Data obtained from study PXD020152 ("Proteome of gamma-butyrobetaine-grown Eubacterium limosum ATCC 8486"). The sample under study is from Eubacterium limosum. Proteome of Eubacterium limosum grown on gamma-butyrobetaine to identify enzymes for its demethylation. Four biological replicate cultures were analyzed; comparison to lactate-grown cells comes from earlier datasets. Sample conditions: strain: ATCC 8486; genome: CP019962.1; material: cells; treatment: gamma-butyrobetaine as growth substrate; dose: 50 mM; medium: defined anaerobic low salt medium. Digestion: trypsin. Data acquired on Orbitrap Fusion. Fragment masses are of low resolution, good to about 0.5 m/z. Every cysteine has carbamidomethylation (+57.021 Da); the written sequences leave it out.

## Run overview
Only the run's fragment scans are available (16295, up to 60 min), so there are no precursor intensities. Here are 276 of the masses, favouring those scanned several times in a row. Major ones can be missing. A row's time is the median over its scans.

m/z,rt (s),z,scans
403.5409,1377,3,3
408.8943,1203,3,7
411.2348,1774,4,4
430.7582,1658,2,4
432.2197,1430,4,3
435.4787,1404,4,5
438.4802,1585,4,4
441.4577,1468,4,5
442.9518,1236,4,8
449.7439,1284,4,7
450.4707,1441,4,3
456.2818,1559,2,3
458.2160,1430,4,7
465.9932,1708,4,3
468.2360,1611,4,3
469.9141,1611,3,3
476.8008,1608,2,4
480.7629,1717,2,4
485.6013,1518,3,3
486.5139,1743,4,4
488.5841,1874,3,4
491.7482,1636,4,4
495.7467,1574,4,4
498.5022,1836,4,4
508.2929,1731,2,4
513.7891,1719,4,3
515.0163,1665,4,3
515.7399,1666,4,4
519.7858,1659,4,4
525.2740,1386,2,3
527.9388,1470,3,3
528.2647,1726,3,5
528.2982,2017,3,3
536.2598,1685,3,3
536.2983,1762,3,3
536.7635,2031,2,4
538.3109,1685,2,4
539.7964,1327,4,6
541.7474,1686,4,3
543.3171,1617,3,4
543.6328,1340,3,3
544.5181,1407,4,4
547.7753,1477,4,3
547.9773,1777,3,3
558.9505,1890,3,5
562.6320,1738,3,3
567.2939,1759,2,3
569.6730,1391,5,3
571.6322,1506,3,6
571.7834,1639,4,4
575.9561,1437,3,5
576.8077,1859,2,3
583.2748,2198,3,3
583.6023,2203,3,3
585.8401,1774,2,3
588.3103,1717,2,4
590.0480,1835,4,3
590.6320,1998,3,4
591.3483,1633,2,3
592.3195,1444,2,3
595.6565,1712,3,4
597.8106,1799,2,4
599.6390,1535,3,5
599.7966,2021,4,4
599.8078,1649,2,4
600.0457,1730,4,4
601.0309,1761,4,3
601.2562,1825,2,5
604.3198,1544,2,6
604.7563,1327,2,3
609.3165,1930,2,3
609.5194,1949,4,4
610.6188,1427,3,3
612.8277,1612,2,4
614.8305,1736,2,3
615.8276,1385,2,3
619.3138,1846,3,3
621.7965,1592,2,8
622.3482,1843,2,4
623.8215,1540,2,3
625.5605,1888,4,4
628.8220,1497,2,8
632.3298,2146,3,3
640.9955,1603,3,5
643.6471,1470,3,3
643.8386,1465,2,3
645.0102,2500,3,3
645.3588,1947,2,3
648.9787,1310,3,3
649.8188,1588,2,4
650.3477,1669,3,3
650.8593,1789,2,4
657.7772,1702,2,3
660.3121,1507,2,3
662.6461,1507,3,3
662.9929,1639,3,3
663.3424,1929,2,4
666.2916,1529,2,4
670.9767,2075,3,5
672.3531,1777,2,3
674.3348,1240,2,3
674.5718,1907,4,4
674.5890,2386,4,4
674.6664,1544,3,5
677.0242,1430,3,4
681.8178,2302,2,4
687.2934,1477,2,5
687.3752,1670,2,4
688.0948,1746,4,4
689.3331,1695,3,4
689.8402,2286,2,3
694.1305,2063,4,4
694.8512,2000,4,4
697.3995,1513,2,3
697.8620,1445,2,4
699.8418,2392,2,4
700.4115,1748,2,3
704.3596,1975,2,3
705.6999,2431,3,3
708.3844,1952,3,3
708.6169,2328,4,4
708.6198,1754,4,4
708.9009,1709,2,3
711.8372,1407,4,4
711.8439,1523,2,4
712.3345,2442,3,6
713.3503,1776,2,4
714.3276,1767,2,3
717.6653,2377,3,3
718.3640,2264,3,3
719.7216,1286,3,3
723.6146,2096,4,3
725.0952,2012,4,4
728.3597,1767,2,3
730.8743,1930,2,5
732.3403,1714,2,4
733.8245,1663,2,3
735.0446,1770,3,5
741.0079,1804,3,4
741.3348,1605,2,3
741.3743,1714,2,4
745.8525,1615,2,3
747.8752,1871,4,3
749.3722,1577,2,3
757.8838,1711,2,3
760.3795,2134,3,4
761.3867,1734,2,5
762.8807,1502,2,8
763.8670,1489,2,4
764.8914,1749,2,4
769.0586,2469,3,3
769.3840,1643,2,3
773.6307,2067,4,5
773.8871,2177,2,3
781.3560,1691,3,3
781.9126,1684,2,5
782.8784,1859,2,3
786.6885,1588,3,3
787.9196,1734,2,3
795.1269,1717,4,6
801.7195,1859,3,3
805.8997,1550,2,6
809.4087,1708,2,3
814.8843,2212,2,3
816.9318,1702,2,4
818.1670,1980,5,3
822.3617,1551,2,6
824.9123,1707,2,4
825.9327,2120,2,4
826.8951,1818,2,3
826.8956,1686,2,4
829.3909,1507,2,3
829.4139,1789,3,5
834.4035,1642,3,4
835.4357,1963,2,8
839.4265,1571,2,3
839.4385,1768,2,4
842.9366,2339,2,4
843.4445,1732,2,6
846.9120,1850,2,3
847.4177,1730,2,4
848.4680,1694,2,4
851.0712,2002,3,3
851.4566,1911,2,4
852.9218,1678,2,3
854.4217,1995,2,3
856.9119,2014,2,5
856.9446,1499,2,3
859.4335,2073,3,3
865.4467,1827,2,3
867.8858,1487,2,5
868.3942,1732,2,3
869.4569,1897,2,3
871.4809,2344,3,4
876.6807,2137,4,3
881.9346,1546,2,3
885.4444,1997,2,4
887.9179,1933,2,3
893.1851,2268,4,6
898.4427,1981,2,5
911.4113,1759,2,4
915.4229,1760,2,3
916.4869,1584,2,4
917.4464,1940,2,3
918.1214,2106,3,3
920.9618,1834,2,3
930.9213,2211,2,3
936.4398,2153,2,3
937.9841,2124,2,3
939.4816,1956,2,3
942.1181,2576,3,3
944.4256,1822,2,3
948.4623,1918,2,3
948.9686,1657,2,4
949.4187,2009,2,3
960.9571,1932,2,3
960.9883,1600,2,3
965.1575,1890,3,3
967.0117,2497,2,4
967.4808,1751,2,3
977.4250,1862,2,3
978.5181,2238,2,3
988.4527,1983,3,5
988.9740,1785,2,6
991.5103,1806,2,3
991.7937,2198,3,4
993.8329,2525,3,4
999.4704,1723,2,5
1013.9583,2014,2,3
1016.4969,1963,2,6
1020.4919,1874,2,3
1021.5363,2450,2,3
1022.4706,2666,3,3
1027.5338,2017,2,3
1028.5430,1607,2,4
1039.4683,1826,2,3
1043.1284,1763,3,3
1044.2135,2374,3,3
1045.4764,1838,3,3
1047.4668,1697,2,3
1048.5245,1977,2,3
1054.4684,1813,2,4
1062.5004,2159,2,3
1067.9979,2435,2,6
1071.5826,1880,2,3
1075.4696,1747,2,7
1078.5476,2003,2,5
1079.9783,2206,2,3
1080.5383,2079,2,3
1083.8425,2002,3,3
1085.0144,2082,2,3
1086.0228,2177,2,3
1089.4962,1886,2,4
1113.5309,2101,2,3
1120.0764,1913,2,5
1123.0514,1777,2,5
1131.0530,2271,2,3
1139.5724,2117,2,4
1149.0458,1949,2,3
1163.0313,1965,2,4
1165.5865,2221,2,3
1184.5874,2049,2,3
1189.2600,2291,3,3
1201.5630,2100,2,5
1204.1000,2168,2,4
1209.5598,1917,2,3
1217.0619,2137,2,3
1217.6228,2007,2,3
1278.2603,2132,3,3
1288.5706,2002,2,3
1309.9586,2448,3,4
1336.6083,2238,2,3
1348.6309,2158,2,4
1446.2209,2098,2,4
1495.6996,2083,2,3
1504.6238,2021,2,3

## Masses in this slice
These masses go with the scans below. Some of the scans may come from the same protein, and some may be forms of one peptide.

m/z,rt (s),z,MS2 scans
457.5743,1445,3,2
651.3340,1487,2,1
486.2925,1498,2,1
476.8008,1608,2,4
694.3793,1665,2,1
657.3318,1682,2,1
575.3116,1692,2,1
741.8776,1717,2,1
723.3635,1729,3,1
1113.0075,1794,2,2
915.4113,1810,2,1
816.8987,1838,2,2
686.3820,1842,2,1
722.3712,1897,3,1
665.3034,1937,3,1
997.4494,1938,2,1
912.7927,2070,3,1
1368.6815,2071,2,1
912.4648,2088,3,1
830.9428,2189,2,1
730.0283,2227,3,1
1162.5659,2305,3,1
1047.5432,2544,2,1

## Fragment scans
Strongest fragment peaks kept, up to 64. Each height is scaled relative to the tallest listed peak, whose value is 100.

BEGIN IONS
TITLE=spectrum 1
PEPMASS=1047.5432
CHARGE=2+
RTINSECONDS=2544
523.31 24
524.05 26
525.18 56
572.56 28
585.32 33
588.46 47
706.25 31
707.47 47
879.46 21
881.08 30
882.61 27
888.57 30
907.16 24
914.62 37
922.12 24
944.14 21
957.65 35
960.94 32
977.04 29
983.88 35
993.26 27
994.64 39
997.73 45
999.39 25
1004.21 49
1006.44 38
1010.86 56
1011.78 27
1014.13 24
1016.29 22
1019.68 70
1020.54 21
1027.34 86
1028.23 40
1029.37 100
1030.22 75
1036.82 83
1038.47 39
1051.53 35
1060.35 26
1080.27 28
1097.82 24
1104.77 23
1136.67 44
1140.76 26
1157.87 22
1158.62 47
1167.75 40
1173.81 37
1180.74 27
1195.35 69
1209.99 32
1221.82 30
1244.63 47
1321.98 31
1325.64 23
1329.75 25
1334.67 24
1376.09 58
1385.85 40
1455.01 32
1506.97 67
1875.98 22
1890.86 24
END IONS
Likeliest peptide: VFDDEIYNALNLVGDVLGK (0.90)
Peaks accounted for: y6 at 588.46; b7 at 882.61; y9 at 914.62; precursor-H2O++ at 1038.47; b10 at 1180.74; y13 at 1376.09; b13 at 1506.97; b17 at 1890.86

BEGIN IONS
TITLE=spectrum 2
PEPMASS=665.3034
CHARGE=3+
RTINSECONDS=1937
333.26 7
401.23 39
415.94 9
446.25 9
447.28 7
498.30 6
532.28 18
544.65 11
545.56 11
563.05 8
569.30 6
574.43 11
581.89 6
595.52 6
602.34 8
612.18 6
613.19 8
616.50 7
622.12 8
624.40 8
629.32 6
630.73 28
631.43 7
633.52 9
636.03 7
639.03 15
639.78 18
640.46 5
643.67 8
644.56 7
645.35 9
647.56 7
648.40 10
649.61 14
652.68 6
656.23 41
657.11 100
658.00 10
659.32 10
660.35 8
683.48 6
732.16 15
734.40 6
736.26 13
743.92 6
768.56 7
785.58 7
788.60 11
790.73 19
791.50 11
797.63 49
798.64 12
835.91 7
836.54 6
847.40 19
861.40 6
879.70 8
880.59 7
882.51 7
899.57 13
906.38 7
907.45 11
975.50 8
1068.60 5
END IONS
Likeliest peptide: TWQCGTIQLDMQMPER (0.99)
Peaks accounted for: y3 at 401.23; y4 at 532.28; b9++ at 544.65; y9++ at 574.43; b10++ at 602.34; y10++ at 630.73; y5 at 660.35; b12++ at 732.16; b6 at 734.40; b13-H2O++ at 788.60; b13++ at 797.63; b7 at 847.40; y7 at 906.38; b8 at 975.50

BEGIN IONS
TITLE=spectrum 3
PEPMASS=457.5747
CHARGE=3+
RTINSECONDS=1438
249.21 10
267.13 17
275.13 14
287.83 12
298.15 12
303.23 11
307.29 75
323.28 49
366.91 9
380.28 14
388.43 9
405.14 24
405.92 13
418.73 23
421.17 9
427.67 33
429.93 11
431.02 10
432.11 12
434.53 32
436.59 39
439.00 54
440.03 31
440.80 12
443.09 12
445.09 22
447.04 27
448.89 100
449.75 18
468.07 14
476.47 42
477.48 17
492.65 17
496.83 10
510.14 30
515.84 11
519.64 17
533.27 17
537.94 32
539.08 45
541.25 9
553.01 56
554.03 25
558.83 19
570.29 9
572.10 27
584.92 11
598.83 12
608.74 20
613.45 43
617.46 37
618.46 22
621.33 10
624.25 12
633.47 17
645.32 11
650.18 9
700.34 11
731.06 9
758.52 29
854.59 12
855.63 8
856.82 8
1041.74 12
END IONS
Likeliest peptide: HELHGALHGLMR (0.99)
Peaks accounted for: b2-H2O at 249.21; b2 at 267.13; b5++ at 287.83; y5++ at 307.29; b6++ at 323.28; b3 at 380.28; y8++ at 427.67; b9-H2O++ at 468.07; y4 at 476.47; y4 isotope at 477.48; b10++ at 533.27; y10++ at 553.01; b11++ at 598.83; y5 at 613.45; y11++ at 617.46; b6 at 645.32; b7 at 758.52; y8 at 854.59; y8 isotope at 855.63

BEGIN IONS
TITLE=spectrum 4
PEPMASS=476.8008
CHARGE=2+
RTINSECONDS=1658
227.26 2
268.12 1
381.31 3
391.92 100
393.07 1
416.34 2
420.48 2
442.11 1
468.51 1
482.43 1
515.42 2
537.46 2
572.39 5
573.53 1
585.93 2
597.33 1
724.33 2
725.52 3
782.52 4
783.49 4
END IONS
Likeliest peptide: VAPLGVGALR (0.99)
Peaks accounted for: b4 at 381.31; y8++ at 391.92; y4 at 416.34; b5-H2O at 420.48; y5 at 515.42; b6 at 537.46; y6 at 572.39; y6 isotope at 573.53; y8 at 782.52

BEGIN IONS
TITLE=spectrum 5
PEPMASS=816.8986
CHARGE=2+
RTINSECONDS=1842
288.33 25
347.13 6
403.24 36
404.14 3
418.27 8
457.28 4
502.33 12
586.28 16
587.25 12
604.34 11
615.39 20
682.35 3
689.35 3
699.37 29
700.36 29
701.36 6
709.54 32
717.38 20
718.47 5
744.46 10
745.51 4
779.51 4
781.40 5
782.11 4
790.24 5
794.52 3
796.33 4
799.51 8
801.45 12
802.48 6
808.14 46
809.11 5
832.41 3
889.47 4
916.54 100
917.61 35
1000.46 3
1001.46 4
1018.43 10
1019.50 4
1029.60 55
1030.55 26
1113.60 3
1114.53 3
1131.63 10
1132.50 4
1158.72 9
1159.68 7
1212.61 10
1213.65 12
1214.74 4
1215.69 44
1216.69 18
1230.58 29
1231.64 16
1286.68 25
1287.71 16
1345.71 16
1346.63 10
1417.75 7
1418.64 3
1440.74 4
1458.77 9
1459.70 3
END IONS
Likeliest peptide: NTMAGELN[+0.9840]GELVDIR (0.99)
Peaks accounted for: y2 at 288.33; b3 at 347.13; y3 at 403.24; y3 isotope at 404.14; b4 at 418.27; b5-H2O at 457.28; y4 at 502.33; b6-H2O at 586.28; b6 at 604.34; y5 at 615.39; a7 at 689.35; b7-H2O at 699.37; y13++ at 709.54; b7 at 717.38; b7 isotope at 718.47; y6 at 744.46; y6 isotope at 745.51; y7 at 801.45; y7 isotope at 802.48; precursor-H2O++ at 808.14; b8 at 832.41; b9 at 889.47; y8 at 916.54; y8 isotope at 917.61; b10-H2O at 1000.46; b10-NH3 at 1001.46; b10 at 1018.43; b10 isotope at 1019.50; y9 at 1029.60; y9 isotope at 1030.55; b11-H2O at 1113.60; b11-NH3 at 1114.53; b11 at 1131.63; b11 isotope at 1132.50; y10 at 1158.72; y10 isotope at 1159.68; b12-H2O at 1212.61; b12-NH3 at 1213.65; b12-NH3 isotope at 1214.74; y11 at 1215.69; y11 isotope at 1216.69; b12 at 1230.58; b12 isotope at 1231.64; y12 at 1286.68; y12 isotope at 1287.71; b13 at 1345.71; b13 isotope at 1346.63; y13 at 1417.75; y13 isotope at 1418.64; b14-H2O at 1440.74; b14 at 1458.77; b14 isotope at 1459.70

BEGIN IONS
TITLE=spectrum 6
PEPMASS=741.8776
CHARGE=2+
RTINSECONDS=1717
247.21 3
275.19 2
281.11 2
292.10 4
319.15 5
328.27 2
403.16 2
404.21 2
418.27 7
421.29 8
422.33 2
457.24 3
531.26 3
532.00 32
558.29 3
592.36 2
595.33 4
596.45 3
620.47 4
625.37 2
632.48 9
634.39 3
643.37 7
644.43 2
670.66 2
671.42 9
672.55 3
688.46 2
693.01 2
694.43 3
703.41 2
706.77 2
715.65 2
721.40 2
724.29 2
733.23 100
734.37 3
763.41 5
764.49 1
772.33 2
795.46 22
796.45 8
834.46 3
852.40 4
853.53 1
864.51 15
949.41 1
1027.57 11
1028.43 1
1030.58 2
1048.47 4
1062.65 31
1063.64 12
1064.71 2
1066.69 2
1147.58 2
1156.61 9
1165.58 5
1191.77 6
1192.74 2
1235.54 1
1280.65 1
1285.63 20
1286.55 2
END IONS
Likeliest peptide: QYEPGITVYDVAK (0.90)
Peaks accounted for: b2-NH3 at 275.19; b2 at 292.10; b3-NH3 at 404.21; b3 at 421.29; b3 isotope at 422.33; y10++ at 532.00; b5-NH3 at 558.29; y5 at 595.33; b6-NH3 at 671.42; b6-NH3 isotope at 672.55; y6 at 694.43; precursor-H2O++ at 733.23; y7 at 795.46; y7 isotope at 796.45; y10 at 1062.65; y10 isotope at 1063.64; y11 at 1191.77; y11 isotope at 1192.74

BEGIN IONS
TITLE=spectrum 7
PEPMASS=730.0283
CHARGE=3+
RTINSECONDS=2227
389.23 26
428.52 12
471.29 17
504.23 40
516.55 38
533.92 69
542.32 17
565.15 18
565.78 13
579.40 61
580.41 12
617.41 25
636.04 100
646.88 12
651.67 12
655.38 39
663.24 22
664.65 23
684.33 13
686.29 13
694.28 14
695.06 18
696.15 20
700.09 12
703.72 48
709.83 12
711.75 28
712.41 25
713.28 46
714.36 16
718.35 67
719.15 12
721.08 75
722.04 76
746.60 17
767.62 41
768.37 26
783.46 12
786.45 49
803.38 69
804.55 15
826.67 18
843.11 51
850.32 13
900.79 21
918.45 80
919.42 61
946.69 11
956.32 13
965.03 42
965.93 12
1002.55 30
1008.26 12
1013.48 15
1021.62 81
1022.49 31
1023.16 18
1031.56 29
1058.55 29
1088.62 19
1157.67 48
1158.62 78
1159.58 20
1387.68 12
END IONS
Likeliest peptide: AILEDIQNCVLDGELDEIK via the M+1 peak (0.90)
Peaks accounted for: y3 at 389.23; y4 at 504.23; y9++ at 516.55; b5 at 542.32; y10++ at 565.78; y5 at 617.41; b6 at 655.38; b13-H2O++ at 712.41; b7 at 783.46; y7 at 803.38; y7 isotope at 804.55; y8 at 918.45; y9-H2O at 1013.48; y9 at 1031.56; y18++ at 1058.55; y12-NH3 at 1387.68

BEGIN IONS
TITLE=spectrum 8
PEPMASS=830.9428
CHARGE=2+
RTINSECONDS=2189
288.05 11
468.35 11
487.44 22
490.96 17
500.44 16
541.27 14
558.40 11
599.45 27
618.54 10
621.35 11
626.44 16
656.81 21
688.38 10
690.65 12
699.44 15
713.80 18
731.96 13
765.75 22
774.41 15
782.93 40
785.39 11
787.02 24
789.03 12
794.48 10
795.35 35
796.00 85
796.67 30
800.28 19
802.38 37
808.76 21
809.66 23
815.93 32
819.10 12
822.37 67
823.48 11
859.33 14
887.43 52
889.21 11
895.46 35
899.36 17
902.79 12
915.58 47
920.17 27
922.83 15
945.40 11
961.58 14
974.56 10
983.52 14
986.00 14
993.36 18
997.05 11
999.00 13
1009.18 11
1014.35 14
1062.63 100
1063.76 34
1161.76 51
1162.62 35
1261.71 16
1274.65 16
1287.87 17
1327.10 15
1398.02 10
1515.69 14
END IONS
Likeliest peptide: VDGDIVFIDEALLNK (0.99)
Peaks accounted for: y4 at 487.44; b5 at 500.44; y5 at 558.40; b6 at 599.45; y7 at 802.38; precursor-H2O++ at 822.37; y8 at 915.58; b9 at 974.56; y9 at 1062.63; y9 isotope at 1063.76; y10 at 1161.76; y10 isotope at 1162.62

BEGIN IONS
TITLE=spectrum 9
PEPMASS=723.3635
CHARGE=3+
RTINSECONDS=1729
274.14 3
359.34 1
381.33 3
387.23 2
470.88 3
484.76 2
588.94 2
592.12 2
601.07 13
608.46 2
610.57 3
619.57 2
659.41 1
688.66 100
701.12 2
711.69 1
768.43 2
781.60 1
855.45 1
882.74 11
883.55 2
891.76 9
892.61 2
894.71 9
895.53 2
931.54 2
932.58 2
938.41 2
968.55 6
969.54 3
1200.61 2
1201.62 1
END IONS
Likeliest peptide: TGDIPQDKIPTAYCGAVSFK (0.90)
Peaks accounted for: b3 at 274.14; y3 at 381.33; b4 at 387.23; b9++ at 484.76; y11++ at 601.07; b12-H2O++ at 610.57; y7 at 768.43; b8 at 855.45; y16-H2O++ at 882.74; y16++ at 891.76; b17++ at 894.71; y8 at 931.54; y8 isotope at 932.58; b9 at 968.55; b9 isotope at 969.54; y11 at 1200.61; y11 isotope at 1201.62

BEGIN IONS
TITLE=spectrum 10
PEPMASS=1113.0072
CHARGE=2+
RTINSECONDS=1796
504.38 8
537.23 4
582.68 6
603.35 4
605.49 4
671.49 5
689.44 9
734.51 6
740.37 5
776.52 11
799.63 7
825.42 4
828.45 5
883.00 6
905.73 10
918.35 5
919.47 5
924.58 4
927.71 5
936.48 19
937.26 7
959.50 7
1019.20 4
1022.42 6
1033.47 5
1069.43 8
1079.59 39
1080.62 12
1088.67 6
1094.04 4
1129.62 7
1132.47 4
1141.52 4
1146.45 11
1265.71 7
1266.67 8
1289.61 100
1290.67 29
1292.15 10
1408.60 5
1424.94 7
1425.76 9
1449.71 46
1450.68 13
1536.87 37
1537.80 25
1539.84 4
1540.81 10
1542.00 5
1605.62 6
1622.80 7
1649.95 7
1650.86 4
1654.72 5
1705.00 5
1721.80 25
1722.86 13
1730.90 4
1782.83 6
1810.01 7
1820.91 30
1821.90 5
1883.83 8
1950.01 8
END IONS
Likeliest peptide: TNVTCISCPLGCQMVVEEK (0.99)
Peaks accounted for: y4 at 504.38; y5 at 603.35; b6-H2O at 671.49; b6 at 689.44; y6 at 734.51; b7 at 776.52; y14++ at 825.42; y15++ at 905.73; b8-H2O at 918.35; b8-NH3 at 919.47; b8 at 936.48; y8 at 1022.42; b9 at 1033.47; y9 at 1079.59; y9 isotope at 1080.62; b10-NH3 at 1129.62; b10 at 1146.45; y11 at 1289.61; y11 isotope at 1290.67; y12 at 1449.71; y12 isotope at 1450.68; y13 at 1536.87; y13 isotope at 1537.80; b14 at 1622.80; y14 at 1649.95; y14 isotope at 1650.86; b15 at 1721.80; b15 isotope at 1722.86; y15 at 1810.01; b16 at 1820.91; b16 isotope at 1821.90; b17 at 1950.01

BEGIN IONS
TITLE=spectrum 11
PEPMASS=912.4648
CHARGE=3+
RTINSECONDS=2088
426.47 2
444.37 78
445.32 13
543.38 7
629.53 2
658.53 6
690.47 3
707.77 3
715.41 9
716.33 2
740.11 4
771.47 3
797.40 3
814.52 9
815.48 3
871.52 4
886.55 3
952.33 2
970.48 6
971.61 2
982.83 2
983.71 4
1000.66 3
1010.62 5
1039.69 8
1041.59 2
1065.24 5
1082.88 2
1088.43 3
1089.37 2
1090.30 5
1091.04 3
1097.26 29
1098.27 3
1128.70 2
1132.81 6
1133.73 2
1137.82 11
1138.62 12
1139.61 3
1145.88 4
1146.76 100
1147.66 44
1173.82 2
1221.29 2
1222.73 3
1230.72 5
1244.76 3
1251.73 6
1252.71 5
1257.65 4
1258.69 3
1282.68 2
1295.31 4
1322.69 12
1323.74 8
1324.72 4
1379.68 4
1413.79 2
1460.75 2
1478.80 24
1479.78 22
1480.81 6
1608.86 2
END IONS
Likeliest peptide: YILYDGGVEQLAGVEQNDLDVPVTK (0.99)
Peaks accounted for: y4 at 444.37; y4 isotope at 445.32; y5 at 543.38; y11++ at 629.53; y6 at 658.53; b13++ at 690.47; b14++ at 740.11; y7 at 771.47; y8 at 886.55; y9 at 1000.66; b9 at 1010.62; b19++ at 1039.69; b20++ at 1097.26; y10 at 1128.70; b21-H2O++ at 1137.82; b10 at 1138.62; b10 isotope at 1139.61; b21++ at 1146.76; y22++ at 1173.82; b23++ at 1244.76; b11 at 1251.73; b11 isotope at 1252.71; y11 at 1257.65; y11 isotope at 1258.69; b24++ at 1295.31; b12 at 1322.69; b12 isotope at 1323.74; b13 at 1379.68; y13 at 1413.79; b14 at 1478.80; b14 isotope at 1479.78

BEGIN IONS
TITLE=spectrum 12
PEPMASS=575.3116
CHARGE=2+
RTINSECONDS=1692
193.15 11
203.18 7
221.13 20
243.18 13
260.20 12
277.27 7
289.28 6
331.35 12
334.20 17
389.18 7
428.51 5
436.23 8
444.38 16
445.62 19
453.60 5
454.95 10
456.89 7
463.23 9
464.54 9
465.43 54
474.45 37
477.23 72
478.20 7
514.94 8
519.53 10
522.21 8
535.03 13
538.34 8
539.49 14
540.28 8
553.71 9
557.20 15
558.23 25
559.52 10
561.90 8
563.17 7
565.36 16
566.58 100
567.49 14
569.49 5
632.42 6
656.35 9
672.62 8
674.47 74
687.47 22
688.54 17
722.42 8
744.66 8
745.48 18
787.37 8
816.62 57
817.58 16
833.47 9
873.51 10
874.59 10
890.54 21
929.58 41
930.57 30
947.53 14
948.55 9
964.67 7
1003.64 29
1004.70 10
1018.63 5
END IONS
Likeliest peptide: GYLEENIALK (0.99)
Peaks accounted for: a2 at 193.15; b2-H2O at 203.18; b2 at 221.13; y2-NH3 at 243.18; y2 at 260.20; y3 at 331.35; b3 at 334.20; y4 at 444.38; b4 at 463.23; y8++ at 465.43; precursor-H2O++ at 566.58; y6 at 687.47; y7 at 816.62; y7 isotope at 817.58; b8-NH3 at 873.51; b8 at 890.54; y8 at 929.58; y8 isotope at 930.57; b9 at 1003.64; b9 isotope at 1004.70

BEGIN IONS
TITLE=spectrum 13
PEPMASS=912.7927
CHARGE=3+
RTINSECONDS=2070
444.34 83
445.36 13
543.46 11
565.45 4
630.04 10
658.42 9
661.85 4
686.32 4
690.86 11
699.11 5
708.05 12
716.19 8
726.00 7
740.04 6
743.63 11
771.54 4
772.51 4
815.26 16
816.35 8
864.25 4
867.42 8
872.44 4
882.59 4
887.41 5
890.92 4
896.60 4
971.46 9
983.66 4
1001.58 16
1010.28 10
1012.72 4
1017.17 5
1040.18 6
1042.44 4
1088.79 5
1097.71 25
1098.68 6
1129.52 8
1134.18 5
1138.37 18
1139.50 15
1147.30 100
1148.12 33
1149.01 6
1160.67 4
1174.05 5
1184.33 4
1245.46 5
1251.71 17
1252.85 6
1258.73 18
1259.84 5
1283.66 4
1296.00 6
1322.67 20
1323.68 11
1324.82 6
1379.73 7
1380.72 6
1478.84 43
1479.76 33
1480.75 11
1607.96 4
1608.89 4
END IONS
Relative to scan 11, the neutral mass is about 0.98 Da heavier. Shared peaks include that scan's b14++, b19++, b20++, y4, y5, y6, y7 and y22++.
Likeliest peptide: YILYDGGVEQLAGVEQN[+0.9840]DLDVPVTK (0.75)
Peaks accounted for: y4 at 444.34; y4 isotope at 445.36; y5 at 543.46; y10++ at 565.45; y11++ at 630.04; y6 at 658.42; b12++ at 661.85; y13++ at 708.05; b14++ at 740.04; y14++ at 743.63; y7 at 771.54; y16++ at 864.25; y9 at 1001.58; b19++ at 1040.18; b20++ at 1097.71; y10 at 1129.52; b21-H2O++ at 1138.37; b21++ at 1147.30; y22++ at 1174.05; b11 at 1251.71; b11 isotope at 1252.85; y11 at 1258.73; y11 isotope at 1259.84; b12 at 1322.67; b12 isotope at 1323.68; b13 at 1379.73; b13 isotope at 1380.72; b14 at 1478.84; b14 isotope at 1479.76; b15 at 1607.96; b15 isotope at 1608.89

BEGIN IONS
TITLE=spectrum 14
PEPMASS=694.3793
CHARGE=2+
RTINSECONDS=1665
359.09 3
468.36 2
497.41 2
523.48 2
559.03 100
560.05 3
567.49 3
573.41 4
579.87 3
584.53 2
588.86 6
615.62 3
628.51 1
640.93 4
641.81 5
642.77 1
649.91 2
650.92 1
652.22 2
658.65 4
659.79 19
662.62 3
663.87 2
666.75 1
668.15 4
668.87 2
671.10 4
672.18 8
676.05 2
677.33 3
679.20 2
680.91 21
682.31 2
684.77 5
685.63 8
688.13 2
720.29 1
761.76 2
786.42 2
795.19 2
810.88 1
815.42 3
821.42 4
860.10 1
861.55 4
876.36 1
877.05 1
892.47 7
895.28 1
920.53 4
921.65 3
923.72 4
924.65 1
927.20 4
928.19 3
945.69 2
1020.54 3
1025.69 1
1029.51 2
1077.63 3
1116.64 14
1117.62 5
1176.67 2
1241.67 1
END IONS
Likeliest peptide: TGIPVVTM[+15.9949]PITDK (0.99)
Peaks accounted for: y10++ at 559.03; b6 at 567.49; y5 at 573.41; precursor-H2O++ at 685.63; b8 at 815.42; y7 at 821.42; y8 at 920.53; y8 isotope at 921.65; y10 at 1116.64; y10 isotope at 1117.62; b12 at 1241.67

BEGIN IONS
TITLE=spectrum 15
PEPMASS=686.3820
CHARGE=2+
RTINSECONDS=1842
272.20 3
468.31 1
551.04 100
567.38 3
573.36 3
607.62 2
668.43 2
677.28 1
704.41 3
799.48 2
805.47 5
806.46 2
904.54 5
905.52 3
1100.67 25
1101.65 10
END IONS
Compared with scan 14, the neutral mass is about 15.99 Da lighter. Shared peaks include that scan's b6 and y5. Shifted by that mass, divided by the ion's charge: scan 14's b8 to 799.48, y7 to 805.47, y8 to 904.54, y10 to 1100.67, y10++ to 551.04.
Likeliest peptide: TGIPVVTMPITDK (0.99)
Peaks accounted for: b3 at 272.20; b5 at 468.31; y10++ at 551.04; b6 at 567.38; y5 at 573.36; y11++ at 607.62; b7 at 668.43; y6 at 704.41; b8 at 799.48; y7 at 805.47; y7 isotope at 806.46; y8 at 904.54; y8 isotope at 905.52; y10 at 1100.67; y10 isotope at 1101.65

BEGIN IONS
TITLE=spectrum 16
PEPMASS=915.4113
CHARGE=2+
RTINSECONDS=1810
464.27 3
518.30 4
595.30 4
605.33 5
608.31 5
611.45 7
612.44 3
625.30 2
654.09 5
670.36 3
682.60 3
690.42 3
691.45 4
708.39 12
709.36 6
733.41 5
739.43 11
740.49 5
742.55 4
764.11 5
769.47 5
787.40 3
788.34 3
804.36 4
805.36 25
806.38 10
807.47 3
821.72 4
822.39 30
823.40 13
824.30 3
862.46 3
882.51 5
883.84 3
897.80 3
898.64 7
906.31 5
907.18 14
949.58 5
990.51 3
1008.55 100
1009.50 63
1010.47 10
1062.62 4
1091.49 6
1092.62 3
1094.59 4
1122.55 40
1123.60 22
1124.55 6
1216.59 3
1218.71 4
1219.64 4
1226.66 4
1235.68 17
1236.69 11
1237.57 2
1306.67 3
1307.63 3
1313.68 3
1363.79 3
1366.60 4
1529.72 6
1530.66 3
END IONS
Likeliest peptide: GMDYQLNPGDGAFYGPK (0.99)
Peaks accounted for: y4 at 464.27; b5 at 595.30; y5 at 611.45; y5 isotope at 612.44; b6-H2O at 690.42; b6-NH3 at 691.45; b6 at 708.39; b6 isotope at 709.36; y7 at 739.43; y7 isotope at 740.49; b7-H2O at 804.36; b7-NH3 at 805.36; b7-NH3 isotope at 806.38; b7 at 822.39; b7 isotope at 823.40; precursor-NH3++ at 907.18; y10-H2O at 990.51; y10 at 1008.55; y10 isotope at 1009.50; b10 at 1091.49; b10 isotope at 1092.62; y11 at 1122.55; y11 isotope at 1123.60; y12-NH3 at 1218.71; b12 at 1219.64; y12 at 1235.68; y12 isotope at 1236.69; y13 at 1363.79; b13 at 1366.60; b14 at 1529.72; b14 isotope at 1530.66

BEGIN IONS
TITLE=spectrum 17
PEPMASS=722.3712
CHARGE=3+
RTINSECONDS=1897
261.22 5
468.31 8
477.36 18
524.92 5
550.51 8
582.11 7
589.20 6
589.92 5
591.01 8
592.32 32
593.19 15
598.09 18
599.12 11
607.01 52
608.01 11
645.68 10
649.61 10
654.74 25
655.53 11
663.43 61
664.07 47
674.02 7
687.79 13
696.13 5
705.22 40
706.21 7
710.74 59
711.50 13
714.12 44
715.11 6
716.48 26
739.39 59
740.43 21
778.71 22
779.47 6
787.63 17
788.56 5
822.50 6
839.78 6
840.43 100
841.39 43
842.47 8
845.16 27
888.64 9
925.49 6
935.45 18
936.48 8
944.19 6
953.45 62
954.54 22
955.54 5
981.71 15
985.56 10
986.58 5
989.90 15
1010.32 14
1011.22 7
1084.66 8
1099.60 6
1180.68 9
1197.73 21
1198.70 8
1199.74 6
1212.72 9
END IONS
Likeliest peptide: KPITEDSTLNLLTFDSEGGK (0.99)
Peaks accounted for: y3 at 261.22; y5 at 477.36; y10-H2O++ at 524.92; b10++ at 550.51; y11++ at 591.01; y6 at 592.32; y6 isotope at 593.19; b11-H2O++ at 598.09; b11++ at 607.01; b12++ at 663.43; b13-H2O++ at 705.22; b13++ at 714.12; precursor-H2O+++ at 716.48; y7 at 739.39; y7 isotope at 740.43; b14-H2O++ at 778.71; b14++ at 787.63; y8-H2O at 822.50; y8 at 840.43; y8 isotope at 841.39; b15++ at 845.16; b16++ at 888.64; y9-H2O at 935.45; b17-H2O++ at 944.19; y9 at 953.45; y9 isotope at 954.54; b18++ at 981.71; b9 at 985.56; b9 isotope at 986.58; b19++ or y19-H2O++ at 1010.32; b10 at 1099.60; y11 at 1180.68; b11 at 1212.72

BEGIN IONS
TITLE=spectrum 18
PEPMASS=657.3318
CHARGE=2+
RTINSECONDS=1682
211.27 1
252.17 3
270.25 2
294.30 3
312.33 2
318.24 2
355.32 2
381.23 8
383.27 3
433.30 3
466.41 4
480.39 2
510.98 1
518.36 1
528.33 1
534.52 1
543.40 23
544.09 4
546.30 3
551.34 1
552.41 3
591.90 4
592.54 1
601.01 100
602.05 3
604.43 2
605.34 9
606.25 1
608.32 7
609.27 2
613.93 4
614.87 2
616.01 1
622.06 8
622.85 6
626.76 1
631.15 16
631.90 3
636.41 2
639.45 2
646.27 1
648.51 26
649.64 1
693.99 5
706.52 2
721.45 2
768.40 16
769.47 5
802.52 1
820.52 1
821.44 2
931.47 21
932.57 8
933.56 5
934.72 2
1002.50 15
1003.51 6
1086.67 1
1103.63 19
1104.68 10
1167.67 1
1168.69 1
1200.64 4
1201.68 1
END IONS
Against scan 9, this peptide measures about 854.42 Da lighter. Shared peaks include that scan's y3, y7, y8, y11 and y11++.
Likeliest peptide: IPTAYCGAVSFK (0.99)
Peaks accounted for: y3 at 381.23; b4 at 383.27; y8++ at 466.41; y4 at 480.39; y10-H2O++ at 543.40; b5 at 546.30; y5 at 551.34; y10++ at 552.41; y11-H2O++ at 591.90; y11++ at 601.01; y6 at 608.32; y6 isotope at 609.27; precursor-H2O++ at 648.51; b6 at 706.52; y7 at 768.40; y7 isotope at 769.47; y8 at 931.47; y8 isotope at 932.57; y9 at 1002.50; y10 at 1103.63; y10 isotope at 1104.68; y11 at 1200.64; y11 isotope at 1201.68

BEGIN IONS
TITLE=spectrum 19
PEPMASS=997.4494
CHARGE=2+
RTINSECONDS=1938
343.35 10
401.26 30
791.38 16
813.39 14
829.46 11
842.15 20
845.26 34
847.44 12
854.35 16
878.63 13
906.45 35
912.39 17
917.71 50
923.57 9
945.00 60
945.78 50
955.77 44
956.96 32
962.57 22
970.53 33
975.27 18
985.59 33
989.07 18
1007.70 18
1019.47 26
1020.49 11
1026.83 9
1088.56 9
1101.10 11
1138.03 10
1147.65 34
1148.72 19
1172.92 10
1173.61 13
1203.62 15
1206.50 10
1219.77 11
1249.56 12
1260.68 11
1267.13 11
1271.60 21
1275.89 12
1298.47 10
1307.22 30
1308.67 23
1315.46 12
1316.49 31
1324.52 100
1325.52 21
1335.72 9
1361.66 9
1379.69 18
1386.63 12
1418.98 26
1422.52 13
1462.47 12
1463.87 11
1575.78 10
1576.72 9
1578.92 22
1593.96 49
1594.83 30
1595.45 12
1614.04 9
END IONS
Same neutral mass as scan 2, at another charge and at about the same time. Recurring here: scan 2's b7, y3 and y7.
Likeliest peptide: TWQCGTIQLDMQMPER (0.99)
Peaks accounted for: y3 at 401.26; y6 at 791.38; b7-H2O at 829.46; b7 at 847.44; y14++ at 854.35; y7 at 906.45; y8 at 1019.47; y8 isotope at 1020.49; b9 at 1088.56; y9 at 1147.65; y9 isotope at 1148.72; b10 at 1203.62; y10 at 1260.68; y11 at 1361.66; y12 at 1418.98; b13-H2O at 1575.78; y13 at 1578.92; b13 at 1593.96; b13 isotope at 1594.83

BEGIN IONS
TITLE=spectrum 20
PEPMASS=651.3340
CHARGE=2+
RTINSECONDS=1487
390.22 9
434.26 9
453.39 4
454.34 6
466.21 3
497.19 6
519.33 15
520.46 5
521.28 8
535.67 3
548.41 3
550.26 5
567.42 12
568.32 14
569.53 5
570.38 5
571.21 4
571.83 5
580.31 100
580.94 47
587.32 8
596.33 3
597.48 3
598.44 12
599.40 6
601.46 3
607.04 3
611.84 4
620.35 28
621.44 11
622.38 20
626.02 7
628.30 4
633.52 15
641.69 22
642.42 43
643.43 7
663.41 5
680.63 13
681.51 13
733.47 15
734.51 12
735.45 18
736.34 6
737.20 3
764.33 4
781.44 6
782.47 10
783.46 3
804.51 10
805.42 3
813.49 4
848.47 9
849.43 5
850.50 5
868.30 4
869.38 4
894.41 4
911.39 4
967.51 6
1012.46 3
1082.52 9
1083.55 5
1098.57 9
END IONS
Likeliest peptide: AAPDVIITSN[+0.9840]DGK (0.80)
Peaks accounted for: y4 at 434.26; b5 at 454.34; y5 at 521.28; b6 at 567.42; y11++ at 580.31; y6 at 622.38; precursor-H2O++ at 642.42; y7 at 735.45; y7 isotope at 736.34; b8 at 781.44; y8 at 848.47; y8 isotope at 849.43; b11 at 1098.57

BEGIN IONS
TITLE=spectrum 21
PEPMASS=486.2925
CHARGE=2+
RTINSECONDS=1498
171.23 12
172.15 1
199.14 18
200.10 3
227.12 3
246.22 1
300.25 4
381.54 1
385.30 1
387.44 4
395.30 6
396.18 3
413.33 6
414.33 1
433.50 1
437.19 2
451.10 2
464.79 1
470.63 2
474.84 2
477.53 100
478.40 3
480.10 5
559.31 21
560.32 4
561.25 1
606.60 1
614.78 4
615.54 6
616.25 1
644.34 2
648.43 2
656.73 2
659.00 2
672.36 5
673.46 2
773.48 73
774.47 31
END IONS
Likeliest peptide: VVTIPSEVK (0.99)
Peaks accounted for: a2 at 171.23; b2 at 199.14; y2 at 246.22; b3 at 300.25; y7++ at 387.44; b4-H2O at 395.30; b4 at 413.33; b4 isotope at 414.33; precursor-H2O++ at 477.53; y5 at 559.31; y5 isotope at 560.32; y6 at 672.36; y6 isotope at 673.46; y7 at 773.48; y7 isotope at 774.47

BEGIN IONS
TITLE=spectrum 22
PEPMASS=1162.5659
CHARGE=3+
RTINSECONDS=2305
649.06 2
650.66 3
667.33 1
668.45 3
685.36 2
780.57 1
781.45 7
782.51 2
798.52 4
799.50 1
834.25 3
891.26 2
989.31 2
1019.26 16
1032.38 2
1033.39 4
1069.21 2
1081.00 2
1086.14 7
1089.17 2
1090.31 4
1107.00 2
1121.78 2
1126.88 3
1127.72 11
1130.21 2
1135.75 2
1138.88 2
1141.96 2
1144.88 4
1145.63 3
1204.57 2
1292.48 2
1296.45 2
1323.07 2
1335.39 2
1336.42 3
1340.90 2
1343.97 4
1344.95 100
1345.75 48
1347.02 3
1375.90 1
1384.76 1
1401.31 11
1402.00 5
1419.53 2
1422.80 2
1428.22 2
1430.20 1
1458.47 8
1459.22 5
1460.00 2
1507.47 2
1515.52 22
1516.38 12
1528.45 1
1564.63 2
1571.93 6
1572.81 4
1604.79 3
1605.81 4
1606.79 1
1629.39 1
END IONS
Likeliest peptide: TELINNLPEDAVISFYGQGEWADLCAGPHIR (0.90)
Peaks accounted for: b6 at 685.36; b7-NH3 at 781.45; b7-NH3 isotope at 782.51; b7 at 798.52; b7 isotope at 799.50; y17++ at 989.31; y19++ at 1089.17; y20++ at 1138.88; y24++ at 1344.95; y25++ at 1401.31; b13 at 1422.80; y26++ at 1458.47; y27++ at 1515.52; y28++ at 1571.93

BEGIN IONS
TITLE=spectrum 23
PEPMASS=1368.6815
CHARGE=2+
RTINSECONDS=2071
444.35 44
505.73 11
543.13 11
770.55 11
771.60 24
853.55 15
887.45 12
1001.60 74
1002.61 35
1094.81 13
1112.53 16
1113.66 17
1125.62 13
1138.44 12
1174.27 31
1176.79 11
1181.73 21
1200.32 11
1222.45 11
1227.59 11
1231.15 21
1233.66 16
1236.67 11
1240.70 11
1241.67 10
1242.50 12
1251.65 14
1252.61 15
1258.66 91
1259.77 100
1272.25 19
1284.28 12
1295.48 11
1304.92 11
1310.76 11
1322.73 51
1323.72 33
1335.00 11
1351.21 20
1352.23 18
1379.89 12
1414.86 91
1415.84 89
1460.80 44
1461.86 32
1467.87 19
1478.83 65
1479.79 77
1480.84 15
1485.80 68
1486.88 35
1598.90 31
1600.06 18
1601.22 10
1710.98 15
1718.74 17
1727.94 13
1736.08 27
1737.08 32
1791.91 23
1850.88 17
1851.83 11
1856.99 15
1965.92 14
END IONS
Compared with scan 11, the neutral mass is about 0.98 Da heavier. Shared peaks include that scan's b11, b12, b13, b14, y4, y7 and y22++.
Likeliest peptide: YILYDGGVEQLAGVEQN[+0.9840]DLDVPVTK (0.85)
Peaks accounted for: y4 at 444.35; y7 at 771.60; a8 at 853.55; y9 at 1001.60; y9 isotope at 1002.61; y10-NH3 at 1112.53; y22++ at 1174.27; b11-H2O at 1233.66; y11-H2O at 1240.70; b11 at 1251.65; y11 at 1258.66; b12 at 1322.73; b12 isotope at 1323.72; b13 at 1379.89; y13 at 1414.86; y13 isotope at 1415.84; b14-H2O at 1460.80; b14-H2O isotope at 1461.86; y14-H2O at 1467.87; b14 at 1478.83; y14 at 1485.80; y14 isotope at 1486.88; y15 at 1598.90; y15 isotope at 1600.06; b17 at 1850.88; b17 isotope at 1851.83; b18 at 1965.92

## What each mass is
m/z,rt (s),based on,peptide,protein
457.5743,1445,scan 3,HELHGALHGLMR,thrS
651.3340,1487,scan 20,AAPDVIITSN[+0.9840]DGK (uncertain),"Iron ABC transporter substrate-binding protein (A0ABT5UNB2), if the peptide is right"
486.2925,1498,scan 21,VVTIPSEVK,Iron ABC transporter substrate-binding protein (A0ABT5UNB2)
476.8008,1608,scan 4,VAPLGVGALR,Iron ABC transporter substrate-binding protein (A0ABT5UNB2)
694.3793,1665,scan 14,TGIPVVTM[+15.9949]PITDK,Iron ABC transporter substrate-binding protein (A0ABT5UNB2)
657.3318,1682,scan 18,IPTAYCGAVSFK,Iron ABC transporter substrate-binding protein (A0ABT5UNB2)
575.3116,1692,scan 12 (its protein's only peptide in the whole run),GYLEENIALK,Transcriptional regulator (A0AAC9QU91) (rests on one peptide)
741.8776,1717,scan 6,QYEPGITVYDVAK,thrS
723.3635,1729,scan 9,TGDIPQDKIPTAYCGAVSFK,Iron ABC transporter substrate-binding protein (A0ABT5UNB2)
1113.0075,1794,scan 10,TNVTCISCPLGCQMVVEEK,DUF1667 domain-containing protein (A0A0U3FDK3)
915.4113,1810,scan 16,GMDYQLNPGDGAFYGPK,thrS
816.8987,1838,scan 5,NTMAGELN[+0.9840]GELVDIR,thrS
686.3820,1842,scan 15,TGIPVVTMPITDK,Iron ABC transporter substrate-binding protein (A0ABT5UNB2)
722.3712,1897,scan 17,KPITEDSTLNLLTFDSEGGK,thrS
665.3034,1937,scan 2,TWQCGTIQLDMQMPER,thrS
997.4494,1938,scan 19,TWQCGTIQLDMQMPER,thrS
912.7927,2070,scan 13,YILYDGGVEQLAGVEQN[+0.9840]DLDVPVTK (uncertain),"Iron ABC transporter substrate-binding protein (A0ABT5UNB2), if the peptide is right"
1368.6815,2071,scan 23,YILYDGGVEQLAGVEQN[+0.9840]DLDVPVTK,Iron ABC transporter substrate-binding protein (A0ABT5UNB2)
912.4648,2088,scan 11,YILYDGGVEQLAGVEQNDLDVPVTK,Iron ABC transporter substrate-binding protein (A0ABT5UNB2)
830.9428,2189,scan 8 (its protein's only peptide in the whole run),VDGDIVFIDEALLNK,Trimethylamine---corrinoid protein Co-methyltransferase (A0AAC9QXN6) (rests on one peptide)
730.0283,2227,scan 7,AILEDIQNCVLDGELDEIK via the M+1 peak,Methyltransferase (A0AAC9QX04)
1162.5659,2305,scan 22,TELINNLPEDAVISFYGQGEWADLCAGPHIR,thrS
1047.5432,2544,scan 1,VFDDEIYNALNLVGDVLGK,Iron ABC transporter substrate-binding protein (A0ABT5UNB2)

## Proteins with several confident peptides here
- Scans 1, 4, 9, 11, 14, 15, 18, 21 and 23: 7 peptides of Iron ABC transporter substrate-binding protein (PTZ04_09190, A0ABT5UNB2). These scans cover residues 47-55, 57-91, 142-173 and 195-214 of its 365 residues. Scans 13 and 20 may belong here too.
- Scans 2, 3, 5, 6, 16, 17, 19 and 22: 7 peptides of Threonine--tRNA ligase (thrS, A0AAC9QX79). These scans cover residues 12-24, 33-67, 156-186, 362-373, 446-462 and 474-489 of its 637 residues.